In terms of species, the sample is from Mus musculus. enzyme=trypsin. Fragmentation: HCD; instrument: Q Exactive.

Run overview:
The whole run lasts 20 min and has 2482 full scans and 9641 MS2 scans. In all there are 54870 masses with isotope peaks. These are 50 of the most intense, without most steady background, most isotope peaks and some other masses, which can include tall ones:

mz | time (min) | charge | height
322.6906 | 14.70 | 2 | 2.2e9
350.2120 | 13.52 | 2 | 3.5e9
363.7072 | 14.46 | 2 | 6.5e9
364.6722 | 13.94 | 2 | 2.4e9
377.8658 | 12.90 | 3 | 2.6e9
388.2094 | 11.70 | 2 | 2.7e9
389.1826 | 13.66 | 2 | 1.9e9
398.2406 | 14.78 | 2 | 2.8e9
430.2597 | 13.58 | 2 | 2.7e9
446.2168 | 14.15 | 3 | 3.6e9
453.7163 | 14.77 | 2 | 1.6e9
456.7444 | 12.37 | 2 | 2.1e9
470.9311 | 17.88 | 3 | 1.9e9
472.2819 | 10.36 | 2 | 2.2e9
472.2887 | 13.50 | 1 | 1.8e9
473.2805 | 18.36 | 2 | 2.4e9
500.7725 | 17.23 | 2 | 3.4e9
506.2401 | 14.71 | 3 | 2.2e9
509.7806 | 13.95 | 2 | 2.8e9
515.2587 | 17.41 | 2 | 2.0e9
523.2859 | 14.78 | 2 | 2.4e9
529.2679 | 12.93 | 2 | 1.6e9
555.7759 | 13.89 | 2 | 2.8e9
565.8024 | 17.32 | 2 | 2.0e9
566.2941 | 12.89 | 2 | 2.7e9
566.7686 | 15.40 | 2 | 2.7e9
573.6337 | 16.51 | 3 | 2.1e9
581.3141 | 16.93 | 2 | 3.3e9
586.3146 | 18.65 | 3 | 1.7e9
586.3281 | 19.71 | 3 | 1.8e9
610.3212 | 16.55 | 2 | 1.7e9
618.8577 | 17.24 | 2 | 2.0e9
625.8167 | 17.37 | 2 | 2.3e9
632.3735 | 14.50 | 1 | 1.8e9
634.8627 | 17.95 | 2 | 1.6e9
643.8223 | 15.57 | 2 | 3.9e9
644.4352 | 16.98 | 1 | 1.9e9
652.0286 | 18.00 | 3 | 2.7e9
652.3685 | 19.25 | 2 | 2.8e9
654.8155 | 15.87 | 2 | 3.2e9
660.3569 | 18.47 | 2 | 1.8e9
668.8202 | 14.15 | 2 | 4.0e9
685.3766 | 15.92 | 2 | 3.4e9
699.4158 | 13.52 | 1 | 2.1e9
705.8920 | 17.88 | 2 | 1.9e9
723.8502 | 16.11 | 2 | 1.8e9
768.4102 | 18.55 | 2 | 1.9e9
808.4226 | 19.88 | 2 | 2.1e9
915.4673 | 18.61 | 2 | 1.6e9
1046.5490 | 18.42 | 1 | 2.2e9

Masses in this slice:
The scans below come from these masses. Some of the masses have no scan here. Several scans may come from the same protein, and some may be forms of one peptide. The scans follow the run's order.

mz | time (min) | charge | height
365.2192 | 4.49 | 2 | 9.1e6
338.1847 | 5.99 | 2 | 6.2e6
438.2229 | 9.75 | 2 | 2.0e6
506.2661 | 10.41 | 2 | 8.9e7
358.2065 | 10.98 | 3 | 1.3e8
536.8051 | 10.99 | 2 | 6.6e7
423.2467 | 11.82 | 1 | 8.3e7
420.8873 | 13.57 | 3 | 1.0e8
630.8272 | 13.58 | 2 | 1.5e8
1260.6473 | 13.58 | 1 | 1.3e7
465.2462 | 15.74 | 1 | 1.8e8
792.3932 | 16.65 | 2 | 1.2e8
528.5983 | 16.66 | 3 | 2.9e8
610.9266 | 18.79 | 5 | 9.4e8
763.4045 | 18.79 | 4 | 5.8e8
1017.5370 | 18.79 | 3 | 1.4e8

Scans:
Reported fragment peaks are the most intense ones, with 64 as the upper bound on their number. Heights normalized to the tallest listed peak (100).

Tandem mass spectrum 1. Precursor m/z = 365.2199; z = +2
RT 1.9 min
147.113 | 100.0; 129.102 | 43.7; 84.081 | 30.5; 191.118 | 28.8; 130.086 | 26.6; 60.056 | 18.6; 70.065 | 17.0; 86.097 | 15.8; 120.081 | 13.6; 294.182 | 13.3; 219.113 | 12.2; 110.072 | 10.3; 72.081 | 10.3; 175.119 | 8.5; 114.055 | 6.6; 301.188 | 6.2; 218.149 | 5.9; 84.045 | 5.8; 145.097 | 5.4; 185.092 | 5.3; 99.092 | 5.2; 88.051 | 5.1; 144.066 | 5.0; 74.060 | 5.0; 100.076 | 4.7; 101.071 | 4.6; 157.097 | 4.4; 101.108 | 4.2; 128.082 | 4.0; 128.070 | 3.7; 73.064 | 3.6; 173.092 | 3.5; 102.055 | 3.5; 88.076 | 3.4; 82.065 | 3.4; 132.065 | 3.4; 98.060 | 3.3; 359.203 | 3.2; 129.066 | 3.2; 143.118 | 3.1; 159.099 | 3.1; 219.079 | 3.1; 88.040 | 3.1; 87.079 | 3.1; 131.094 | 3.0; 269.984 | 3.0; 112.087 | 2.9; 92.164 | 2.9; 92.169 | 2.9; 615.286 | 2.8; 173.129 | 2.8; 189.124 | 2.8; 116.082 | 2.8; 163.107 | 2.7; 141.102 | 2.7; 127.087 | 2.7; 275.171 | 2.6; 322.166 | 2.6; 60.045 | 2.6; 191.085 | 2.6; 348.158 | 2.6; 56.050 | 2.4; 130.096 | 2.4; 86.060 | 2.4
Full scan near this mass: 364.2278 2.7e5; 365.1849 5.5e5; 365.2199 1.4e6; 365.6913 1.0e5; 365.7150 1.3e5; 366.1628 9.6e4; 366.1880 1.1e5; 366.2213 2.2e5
Candidate: no peptide assigned

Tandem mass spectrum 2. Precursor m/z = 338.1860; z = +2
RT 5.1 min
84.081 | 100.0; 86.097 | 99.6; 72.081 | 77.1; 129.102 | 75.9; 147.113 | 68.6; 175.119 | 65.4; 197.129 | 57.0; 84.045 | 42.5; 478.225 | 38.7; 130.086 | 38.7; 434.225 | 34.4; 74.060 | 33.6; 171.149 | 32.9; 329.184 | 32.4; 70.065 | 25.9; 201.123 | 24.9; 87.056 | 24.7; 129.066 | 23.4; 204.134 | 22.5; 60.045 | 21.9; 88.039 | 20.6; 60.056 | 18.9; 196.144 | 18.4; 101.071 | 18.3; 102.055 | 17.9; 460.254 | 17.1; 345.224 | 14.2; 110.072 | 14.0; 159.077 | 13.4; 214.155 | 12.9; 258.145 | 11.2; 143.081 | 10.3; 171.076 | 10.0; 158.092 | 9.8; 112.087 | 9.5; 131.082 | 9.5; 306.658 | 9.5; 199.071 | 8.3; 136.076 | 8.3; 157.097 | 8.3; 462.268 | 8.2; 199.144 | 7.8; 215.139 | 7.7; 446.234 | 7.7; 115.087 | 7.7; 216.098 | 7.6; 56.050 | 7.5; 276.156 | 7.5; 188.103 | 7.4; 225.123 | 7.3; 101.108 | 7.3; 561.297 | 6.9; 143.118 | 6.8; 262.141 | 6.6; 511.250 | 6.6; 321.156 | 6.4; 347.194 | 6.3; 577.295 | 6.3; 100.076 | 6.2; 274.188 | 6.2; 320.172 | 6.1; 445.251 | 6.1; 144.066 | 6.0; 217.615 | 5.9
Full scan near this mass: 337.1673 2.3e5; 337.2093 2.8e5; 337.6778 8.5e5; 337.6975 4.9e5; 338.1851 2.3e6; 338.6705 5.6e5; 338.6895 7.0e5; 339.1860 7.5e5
Candidate: none found

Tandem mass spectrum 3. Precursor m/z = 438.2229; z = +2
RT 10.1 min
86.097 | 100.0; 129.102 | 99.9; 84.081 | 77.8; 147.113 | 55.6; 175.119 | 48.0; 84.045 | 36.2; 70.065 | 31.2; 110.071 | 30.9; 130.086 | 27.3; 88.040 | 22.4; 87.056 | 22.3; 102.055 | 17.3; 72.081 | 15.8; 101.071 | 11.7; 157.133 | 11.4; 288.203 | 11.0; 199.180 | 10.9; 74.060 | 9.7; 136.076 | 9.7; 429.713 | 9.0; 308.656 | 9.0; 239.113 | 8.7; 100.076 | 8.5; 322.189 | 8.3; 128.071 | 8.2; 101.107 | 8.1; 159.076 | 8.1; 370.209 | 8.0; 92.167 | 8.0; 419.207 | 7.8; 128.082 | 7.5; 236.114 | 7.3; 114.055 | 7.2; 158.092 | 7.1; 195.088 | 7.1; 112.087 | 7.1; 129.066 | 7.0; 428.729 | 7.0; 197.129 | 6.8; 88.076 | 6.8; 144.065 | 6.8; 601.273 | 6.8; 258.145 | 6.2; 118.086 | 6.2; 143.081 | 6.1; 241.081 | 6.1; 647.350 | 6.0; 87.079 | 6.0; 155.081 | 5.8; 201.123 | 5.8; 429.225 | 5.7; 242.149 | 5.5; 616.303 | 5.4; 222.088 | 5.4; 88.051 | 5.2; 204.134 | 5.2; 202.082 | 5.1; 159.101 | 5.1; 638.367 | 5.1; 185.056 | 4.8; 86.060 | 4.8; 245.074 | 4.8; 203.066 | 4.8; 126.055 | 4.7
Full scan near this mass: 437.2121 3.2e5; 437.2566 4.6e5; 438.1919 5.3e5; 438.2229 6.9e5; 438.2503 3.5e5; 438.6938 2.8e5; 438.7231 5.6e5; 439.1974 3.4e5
Candidate: QIC(+57.02)EGIR - 45%
From: Myosin light chain kinase family member 4 (Mylk4, Q5SUV5), if the peptide is right
Fragment ions:
84.045  E-H2O immonium
86.097  L/I immonium
101.071  a1
102.055  E immonium
112.087  R-NH3 immonium
158.092  y1-NH3
175.119  y1
242.149  b2
288.203  y2
429.225  precursor-H2O 2+
429.713  precursor-NH3 2+

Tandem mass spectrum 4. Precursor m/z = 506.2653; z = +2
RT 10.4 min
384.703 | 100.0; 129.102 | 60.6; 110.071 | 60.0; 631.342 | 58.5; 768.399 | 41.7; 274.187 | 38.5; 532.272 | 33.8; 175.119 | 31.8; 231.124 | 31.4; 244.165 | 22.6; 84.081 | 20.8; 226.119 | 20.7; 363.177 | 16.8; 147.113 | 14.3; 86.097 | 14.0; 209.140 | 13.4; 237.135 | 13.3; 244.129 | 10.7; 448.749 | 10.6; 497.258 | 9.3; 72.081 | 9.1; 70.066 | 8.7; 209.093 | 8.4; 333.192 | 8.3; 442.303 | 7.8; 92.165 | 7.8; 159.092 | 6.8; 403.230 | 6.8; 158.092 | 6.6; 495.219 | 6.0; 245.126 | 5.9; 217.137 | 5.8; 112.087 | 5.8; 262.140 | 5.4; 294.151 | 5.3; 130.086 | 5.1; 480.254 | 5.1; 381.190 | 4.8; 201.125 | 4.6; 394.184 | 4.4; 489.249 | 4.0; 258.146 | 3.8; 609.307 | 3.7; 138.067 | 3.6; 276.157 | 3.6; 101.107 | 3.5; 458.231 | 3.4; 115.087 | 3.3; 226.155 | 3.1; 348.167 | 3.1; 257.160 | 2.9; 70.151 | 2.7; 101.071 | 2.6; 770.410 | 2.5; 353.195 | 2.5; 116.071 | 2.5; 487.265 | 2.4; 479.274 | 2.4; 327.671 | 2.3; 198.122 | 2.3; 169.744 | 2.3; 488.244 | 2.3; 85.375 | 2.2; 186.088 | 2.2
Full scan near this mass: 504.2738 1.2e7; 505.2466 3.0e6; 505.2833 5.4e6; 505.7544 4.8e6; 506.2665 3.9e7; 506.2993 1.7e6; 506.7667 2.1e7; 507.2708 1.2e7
Candidate: DKHVEEVR - 99%
From: Stathmin (Stmn1, P54227)
Fragment ions:
72.081  V immonium
84.081  K-NH3 immonium
101.107  K immonium
110.071  H immonium
112.087  R-NH3 immonium
158.092  y1-NH3
175.119  y1
209.140  internal HV-CO
226.119  b2-H2O
237.135  internal HV
244.129  b2
257.160  y2-NH3
274.187  y2
353.195  a3
363.177  b3-H2O
381.190  b3
384.703  y6 2+
403.230  y3
448.749  y7 2+
480.254  b4
495.219  internal HVEE
497.258  precursor-H2O 2+
532.272  y4
631.342  y5
768.399  y6

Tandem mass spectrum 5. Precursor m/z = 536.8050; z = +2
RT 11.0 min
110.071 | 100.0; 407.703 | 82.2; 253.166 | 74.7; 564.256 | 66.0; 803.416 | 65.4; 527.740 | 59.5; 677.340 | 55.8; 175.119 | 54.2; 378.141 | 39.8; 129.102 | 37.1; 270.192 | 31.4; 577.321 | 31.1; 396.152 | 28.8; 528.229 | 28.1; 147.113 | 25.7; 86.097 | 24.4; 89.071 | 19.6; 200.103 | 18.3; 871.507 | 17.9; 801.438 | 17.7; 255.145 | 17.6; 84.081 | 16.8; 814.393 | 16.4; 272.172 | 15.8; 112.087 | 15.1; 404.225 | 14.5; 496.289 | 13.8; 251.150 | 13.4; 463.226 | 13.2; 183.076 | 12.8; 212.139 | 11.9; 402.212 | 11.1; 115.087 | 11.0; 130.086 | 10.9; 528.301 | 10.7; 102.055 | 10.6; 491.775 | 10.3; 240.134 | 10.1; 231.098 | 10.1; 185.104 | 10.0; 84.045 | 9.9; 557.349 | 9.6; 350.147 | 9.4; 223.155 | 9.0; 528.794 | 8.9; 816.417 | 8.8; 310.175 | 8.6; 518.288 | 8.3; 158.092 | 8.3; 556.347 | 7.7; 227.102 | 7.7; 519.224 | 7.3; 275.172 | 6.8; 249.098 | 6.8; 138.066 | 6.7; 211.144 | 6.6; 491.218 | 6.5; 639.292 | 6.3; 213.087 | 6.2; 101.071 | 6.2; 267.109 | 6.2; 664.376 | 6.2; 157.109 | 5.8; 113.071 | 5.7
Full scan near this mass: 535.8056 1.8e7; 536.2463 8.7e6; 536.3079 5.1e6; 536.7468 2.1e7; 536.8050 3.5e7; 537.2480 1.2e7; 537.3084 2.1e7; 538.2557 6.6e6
Candidate: IRPEPAHPR - 98%
From: Cell adhesion molecule 3 (Cadm3, Q99N28)
Fragment ions:
84.045  E-H2O immonium
86.097  L/I immonium
102.055  E immonium
110.071  H immonium
112.087  R-NH3 immonium
157.109  y1-H2O
158.092  y1-NH3
175.119  y1
240.134  b4-NH3 2+
253.166  b2-NH3
255.145  y2-NH3
270.192  b2
272.172  y2
402.212  y7 2+
496.289  b4
577.321  y5
664.376  b6
801.438  b7
803.416  y7

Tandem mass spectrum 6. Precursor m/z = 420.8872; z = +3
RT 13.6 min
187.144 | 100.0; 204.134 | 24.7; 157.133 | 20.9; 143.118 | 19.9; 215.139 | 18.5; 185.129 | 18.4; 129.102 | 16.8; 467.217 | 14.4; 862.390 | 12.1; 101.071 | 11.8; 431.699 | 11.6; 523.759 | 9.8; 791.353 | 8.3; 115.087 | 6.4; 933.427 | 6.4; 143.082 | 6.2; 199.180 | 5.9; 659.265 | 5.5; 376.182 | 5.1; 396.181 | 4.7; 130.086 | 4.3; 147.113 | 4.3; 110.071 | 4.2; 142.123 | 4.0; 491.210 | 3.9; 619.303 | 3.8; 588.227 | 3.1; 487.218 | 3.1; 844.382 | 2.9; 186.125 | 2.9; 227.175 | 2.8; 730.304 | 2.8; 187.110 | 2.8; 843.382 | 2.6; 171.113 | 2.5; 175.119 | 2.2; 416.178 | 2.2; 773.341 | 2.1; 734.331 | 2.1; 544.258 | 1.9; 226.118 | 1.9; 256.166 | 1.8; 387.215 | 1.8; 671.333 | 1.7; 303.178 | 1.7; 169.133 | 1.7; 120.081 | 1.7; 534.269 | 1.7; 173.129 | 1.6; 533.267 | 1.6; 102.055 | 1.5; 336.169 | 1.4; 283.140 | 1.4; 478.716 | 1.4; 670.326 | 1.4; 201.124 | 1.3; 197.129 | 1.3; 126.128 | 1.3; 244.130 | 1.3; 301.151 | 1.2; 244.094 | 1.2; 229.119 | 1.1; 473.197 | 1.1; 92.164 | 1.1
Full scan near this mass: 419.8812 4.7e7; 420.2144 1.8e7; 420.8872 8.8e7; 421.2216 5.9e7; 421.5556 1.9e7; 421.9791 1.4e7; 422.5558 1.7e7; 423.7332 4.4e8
Candidate: TLLAAGDKDGDGK - 99%
From: Parvalbumin alpha (Pvalb, P32848)
Fragment ions:
115.087  internal AA-CO
129.102  y1-H2O
130.086  y1-NH3
143.082  internal AA
147.113  y1
157.133  internal LA-CO
185.129  internal LA
186.125  y2-H2O
187.110  y2-NH3
187.144  a2
197.129  b2-H2O
199.180  internal LL-CO
204.134  y2
215.139  b2
227.175  internal LL
244.094  internal AGD
244.130  internal DK
256.166  internal LAA
301.151  y3-H2O
376.182  y4
396.181  y8 2+
416.178  internal GDKD
431.699  y9 2+
467.217  y10 2+
473.197  y5-H2O
491.210  y5
523.759  y11 2+
619.303  y6
734.331  y7
773.341  y8-H2O
791.353  y8
844.382  y9-H2O
862.390  y9
933.427  y10

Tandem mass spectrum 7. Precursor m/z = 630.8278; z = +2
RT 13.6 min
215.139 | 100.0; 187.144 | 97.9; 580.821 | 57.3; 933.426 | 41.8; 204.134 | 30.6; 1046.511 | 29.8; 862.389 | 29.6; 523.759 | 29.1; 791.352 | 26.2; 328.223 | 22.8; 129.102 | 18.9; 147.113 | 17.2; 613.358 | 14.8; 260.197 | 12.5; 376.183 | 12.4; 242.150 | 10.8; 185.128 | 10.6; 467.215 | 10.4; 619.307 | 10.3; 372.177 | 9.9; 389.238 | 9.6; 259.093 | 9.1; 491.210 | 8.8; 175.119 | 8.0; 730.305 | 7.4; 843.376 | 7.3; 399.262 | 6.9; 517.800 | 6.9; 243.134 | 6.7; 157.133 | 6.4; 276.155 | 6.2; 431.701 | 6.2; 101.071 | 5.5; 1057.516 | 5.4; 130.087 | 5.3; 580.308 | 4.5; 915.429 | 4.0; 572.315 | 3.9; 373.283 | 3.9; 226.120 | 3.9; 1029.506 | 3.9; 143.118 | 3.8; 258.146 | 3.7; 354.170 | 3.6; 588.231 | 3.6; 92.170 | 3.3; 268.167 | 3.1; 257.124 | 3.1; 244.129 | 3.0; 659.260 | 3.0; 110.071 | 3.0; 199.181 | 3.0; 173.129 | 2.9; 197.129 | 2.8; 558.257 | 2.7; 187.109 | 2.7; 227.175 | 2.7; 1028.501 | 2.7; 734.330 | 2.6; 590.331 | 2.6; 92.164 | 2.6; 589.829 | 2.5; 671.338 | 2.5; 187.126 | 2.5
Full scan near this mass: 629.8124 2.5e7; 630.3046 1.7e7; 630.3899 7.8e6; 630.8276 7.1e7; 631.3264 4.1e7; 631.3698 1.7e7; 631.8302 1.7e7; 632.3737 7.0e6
Same neutral mass as scan 6, in a different charge state and at about the same time. Recurring here: scan 6's y6, y7, y8, y9, y9 2+, y10, y10 2+ and y11 2+.
Candidate: TLLAAGDKDGDGK - 99%
From: Parvalbumin alpha (Pvalb, P32848)
Fragment ions:
129.102  y1-H2O
130.087  y1-NH3
147.113  y1
157.133  internal LA-CO
185.128  internal LA
187.109  y2-NH3
187.144  a2
197.129  b2-H2O
199.181  internal LL-CO
204.134  y2
215.139  b2
227.175  internal LL
244.129  internal DK
328.223  b3
376.183  y4
399.262  b4
431.701  y9 2+
467.215  y10 2+
491.210  y5
523.759  y11 2+
619.307  y6
734.330  y7
791.352  y8
862.389  y9
933.426  y10
1028.501  y11-H2O
1046.511  y11
1057.516  b11

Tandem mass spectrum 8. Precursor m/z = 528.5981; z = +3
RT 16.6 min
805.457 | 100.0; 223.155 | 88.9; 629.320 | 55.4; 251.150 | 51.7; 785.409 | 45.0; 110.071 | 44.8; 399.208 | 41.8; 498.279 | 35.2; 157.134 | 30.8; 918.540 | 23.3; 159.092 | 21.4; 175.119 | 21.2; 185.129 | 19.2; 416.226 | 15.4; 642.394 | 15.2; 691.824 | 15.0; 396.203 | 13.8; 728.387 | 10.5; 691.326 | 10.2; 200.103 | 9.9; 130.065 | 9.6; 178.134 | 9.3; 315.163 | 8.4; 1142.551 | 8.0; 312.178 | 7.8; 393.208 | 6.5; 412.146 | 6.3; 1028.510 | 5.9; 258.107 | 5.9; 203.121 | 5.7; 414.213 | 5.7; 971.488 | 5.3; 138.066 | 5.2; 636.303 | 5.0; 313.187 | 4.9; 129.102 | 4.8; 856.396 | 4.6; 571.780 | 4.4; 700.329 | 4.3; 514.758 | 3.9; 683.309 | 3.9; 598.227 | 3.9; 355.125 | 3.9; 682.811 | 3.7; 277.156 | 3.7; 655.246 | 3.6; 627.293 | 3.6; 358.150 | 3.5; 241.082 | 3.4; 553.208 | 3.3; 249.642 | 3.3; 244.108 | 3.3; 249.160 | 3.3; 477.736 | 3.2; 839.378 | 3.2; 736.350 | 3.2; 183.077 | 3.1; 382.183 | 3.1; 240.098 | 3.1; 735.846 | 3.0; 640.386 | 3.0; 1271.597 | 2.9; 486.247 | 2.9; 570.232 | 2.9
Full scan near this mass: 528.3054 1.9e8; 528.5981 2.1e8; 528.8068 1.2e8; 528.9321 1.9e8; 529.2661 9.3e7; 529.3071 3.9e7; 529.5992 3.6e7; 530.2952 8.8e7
Candidate: LAQENGWGVMVSHR - 99%
From: Gamma-enolase (Eno2, P17183)
Fragment ions:
110.071  H immonium
157.134  a2
159.092  W immonium
175.119  y1
185.129  b2
200.103  internal AQ
240.098  internal QE-H2O
244.108  internal GW
249.642  y4 2+
258.107  internal QE
312.178  y2
313.187  b3
315.163  y5 2+
358.150  internal NGW
382.183  y3-NH3
393.208  y7 2+
399.208  y3
477.736  y8-NH3 2+
486.247  y8 2+
498.279  y4
514.758  y9 2+
571.780  y10 2+
627.293  y11-H2O 2+
629.320  y5
636.303  y11 2+
691.326  y12-H2O 2+
691.824  y12-NH3 2+
700.329  y12 2+
728.387  y6
735.846  y13 2+
736.350  y13 2+ isotope
785.409  y7
856.396  b8
971.488  y8
1028.510  y9
1142.551  y10
1271.597  y11

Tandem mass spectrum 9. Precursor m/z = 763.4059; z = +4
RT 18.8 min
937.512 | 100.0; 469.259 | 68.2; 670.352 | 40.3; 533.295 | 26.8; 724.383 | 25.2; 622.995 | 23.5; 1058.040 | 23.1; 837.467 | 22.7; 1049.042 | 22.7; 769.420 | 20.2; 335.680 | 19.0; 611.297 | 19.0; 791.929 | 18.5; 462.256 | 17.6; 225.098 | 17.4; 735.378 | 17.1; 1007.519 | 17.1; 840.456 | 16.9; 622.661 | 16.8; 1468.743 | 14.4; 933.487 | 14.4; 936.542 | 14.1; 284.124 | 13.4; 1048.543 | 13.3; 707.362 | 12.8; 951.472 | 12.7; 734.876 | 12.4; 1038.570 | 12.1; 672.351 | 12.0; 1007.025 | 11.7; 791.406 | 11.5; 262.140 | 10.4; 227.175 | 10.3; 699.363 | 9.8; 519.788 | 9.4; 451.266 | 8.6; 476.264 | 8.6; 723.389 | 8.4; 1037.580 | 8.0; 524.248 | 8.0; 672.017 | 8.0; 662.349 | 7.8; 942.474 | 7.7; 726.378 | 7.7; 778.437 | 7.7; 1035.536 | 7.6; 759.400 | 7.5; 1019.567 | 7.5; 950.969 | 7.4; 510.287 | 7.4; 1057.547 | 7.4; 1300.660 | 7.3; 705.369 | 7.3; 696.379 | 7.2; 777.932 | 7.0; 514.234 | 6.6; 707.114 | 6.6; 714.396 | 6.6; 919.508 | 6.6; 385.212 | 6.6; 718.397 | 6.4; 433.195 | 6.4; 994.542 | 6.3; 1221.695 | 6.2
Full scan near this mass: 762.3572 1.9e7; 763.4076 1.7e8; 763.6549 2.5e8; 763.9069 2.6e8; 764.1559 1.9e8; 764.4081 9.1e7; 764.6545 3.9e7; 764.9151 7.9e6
Candidate: LLSHC(+57.02)LLVTLASHHPADFTPAVHASLDK - 99%
From: Hemoglobin subunit alpha (Hba, P01942) (or a close relative)
Fragment ions:
225.098  internal SH
227.175  b2
262.140  y2
284.124  internal PAD
335.680  y6 2+
385.212  y7 2+
433.195  internal ASHH
451.266  b4
462.256  y4
469.259  y9 2+
476.264  internal PAVHA
510.287  b9-H2O 2+
519.788  y10 2+
533.295  y5
611.297  b5
622.661  b17 3+
622.995  b17 3+ isotope
670.352  y6
672.017  y19 3+
672.351  y19 3+ isotope
705.369  b19 3+
714.396  b13-H2O 2+
724.383  b6
734.876  y14 2+
735.378  y14 2+ isotope
769.420  y7
791.929  b14 2+
837.467  b7
840.456  y8
919.508  y9-H2O
933.487  b17 2+
936.542  b8
937.512  y9
950.969  y18 2+
951.472  y18 2+ isotope
1007.025  b18 2+
1007.519  y19 2+
1019.567  b9-H2O
1037.580  b9
1038.570  y10
1048.543  b19-H2O 2+
1049.042  y20-H2O 2+
1057.547  b19 2+
1058.040  y20 2+
1221.695  b11
1300.660  y12
1468.743  y14

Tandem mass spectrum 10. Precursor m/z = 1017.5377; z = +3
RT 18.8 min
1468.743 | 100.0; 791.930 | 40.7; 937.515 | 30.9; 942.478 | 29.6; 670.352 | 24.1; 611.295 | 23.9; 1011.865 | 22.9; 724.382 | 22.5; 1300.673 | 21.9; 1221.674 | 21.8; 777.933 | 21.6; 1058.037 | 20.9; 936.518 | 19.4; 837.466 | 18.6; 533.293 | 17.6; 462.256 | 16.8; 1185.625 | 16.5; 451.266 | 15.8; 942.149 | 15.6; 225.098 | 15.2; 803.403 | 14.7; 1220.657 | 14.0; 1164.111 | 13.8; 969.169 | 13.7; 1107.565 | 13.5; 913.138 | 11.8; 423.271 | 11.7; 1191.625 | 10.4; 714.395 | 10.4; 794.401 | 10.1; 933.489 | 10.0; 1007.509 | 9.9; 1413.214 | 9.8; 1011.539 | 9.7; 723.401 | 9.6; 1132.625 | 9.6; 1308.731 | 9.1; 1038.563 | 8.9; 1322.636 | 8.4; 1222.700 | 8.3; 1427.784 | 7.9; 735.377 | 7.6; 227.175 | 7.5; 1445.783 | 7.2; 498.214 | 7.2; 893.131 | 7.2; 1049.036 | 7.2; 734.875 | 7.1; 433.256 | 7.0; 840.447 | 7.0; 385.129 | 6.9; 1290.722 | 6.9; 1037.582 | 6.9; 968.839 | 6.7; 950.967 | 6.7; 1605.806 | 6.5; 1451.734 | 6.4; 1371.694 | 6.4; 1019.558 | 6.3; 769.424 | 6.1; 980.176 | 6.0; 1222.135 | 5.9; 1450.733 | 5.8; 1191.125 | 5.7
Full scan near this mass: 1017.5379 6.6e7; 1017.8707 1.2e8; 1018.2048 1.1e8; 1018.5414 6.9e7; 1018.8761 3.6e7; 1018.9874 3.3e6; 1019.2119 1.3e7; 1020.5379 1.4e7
The same neutral mass as scan 9, in a different charge state and at about the same time. The peaks in common include that scan's y7, y9, y10, y14, y14 2+, y18 2+, y19 2+ and y20 2+.
Candidate: LLSHC(+57.02)LLVTLASHHPADFTPAVHASLDK - 99%
From: Hemoglobin subunit alpha (Hba, P01942) (or a close relative)
Fragment ions:
225.098  internal SH
227.175  b2
385.129  internal SHC(+57.02)
423.271  a4
433.256  b4-H2O
451.266  b4
462.256  y4
498.214  internal LSHC(+57.02)
533.293  y5
611.295  b5
670.352  y6
714.395  b13-H2O 2+
723.401  b13 2+
724.382  b6
734.875  y14 2+
735.377  y14 2+ isotope
769.424  y7
791.930  b14 2+
794.401  y15-H2O 2+
803.403  y15 2+
837.466  b7
913.138  y25 3+
933.489  b17 2+
937.515  y9
942.149  y26 3+
942.478  y26 3+ isotope
950.967  y18 2+
1007.509  y19 2+
1011.539  precursor-H2O 3+
1011.865  precursor-NH3 3+
1037.582  b9
1038.563  y10
1049.036  y20-H2O 2+
1058.037  y20 2+
1107.565  y21 2+
1164.111  y22 2+
1185.625  y11
1191.125  b22 2+
1191.625  b22 2+ isotope
1220.657  y23 2+
1290.722  b12-H2O
1308.731  b12
1371.694  y13
1427.784  b13-H2O
1445.783  b13
1450.733  y14-H2O
1451.734  y14-H2O isotope
1468.743  y14
1605.806  y15

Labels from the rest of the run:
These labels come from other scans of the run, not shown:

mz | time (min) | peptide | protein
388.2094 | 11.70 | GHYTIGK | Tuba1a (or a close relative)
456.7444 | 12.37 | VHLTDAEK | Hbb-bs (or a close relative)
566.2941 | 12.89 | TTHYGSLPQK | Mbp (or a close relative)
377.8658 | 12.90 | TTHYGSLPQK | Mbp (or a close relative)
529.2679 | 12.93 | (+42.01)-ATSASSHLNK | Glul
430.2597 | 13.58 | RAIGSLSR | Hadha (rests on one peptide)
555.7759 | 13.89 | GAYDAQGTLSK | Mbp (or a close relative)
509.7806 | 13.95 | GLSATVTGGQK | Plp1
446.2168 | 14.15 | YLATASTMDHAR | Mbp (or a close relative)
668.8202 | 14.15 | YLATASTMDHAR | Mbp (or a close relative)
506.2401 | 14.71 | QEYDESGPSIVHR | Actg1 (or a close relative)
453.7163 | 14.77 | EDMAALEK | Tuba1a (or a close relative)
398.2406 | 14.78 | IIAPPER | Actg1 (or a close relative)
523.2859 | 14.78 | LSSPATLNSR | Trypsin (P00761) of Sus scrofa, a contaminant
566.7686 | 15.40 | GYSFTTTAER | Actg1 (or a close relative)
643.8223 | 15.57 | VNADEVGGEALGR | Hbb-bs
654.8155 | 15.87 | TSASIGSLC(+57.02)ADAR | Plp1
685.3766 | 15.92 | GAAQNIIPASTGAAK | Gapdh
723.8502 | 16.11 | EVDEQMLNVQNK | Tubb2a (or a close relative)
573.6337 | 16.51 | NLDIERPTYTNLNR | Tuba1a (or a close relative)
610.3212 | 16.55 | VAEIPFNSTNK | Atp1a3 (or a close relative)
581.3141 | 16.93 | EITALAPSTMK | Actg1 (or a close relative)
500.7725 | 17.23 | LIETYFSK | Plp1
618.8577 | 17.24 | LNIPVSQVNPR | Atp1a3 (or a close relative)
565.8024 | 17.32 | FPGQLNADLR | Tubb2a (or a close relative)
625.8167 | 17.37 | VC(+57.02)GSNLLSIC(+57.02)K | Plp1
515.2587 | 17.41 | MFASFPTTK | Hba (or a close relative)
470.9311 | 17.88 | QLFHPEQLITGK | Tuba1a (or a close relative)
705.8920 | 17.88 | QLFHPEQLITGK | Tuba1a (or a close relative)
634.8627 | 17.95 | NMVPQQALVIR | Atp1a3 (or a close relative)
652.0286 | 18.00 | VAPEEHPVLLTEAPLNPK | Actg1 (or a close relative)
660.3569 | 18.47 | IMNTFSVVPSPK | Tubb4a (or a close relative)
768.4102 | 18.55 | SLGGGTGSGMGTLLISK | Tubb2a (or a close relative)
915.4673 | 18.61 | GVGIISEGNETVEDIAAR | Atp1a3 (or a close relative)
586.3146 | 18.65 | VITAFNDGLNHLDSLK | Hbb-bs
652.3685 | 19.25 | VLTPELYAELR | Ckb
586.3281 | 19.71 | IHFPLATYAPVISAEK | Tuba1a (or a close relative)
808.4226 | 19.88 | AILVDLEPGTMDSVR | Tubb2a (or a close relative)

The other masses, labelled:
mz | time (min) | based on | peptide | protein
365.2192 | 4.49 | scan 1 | unassigned | -
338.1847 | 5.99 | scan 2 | unassigned | -
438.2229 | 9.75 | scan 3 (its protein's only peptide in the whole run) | QIC(+57.02)EGIR (only a guess) | Mylk4, if the peptide is right (rests on one peptide)
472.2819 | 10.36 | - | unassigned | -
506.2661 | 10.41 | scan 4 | DKHVEEVR | Stmn1
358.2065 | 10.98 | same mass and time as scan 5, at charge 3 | IRPEPAHPR | Cadm3
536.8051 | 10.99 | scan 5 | IRPEPAHPR | Cadm3
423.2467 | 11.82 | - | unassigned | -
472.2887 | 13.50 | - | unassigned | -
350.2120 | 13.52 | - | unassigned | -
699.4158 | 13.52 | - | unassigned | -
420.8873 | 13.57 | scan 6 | TLLAAGDKDGDGK | Pvalb
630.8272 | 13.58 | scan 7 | TLLAAGDKDGDGK | Pvalb
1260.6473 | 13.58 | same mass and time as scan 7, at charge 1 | TLLAAGDKDGDGK | Pvalb
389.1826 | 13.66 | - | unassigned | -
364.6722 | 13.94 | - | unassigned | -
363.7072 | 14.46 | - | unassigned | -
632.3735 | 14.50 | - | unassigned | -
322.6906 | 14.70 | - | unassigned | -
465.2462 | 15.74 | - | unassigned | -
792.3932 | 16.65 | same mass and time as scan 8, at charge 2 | LAQENGWGVMVSHR | Eno2
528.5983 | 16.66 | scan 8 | LAQENGWGVMVSHR | Eno2
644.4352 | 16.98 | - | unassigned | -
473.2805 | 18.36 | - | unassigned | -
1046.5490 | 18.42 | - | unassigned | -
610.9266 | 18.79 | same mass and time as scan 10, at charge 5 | LLSHC(+57.02)LLVTLASHHPADFTPAVHASLDK | Hba (or a close relative)
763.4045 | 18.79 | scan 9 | LLSHC(+57.02)LLVTLASHHPADFTPAVHASLDK | Hba (or a close relative)
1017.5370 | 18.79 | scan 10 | LLSHC(+57.02)LLVTLASHHPADFTPAVHASLDK | Hba (or a close relative)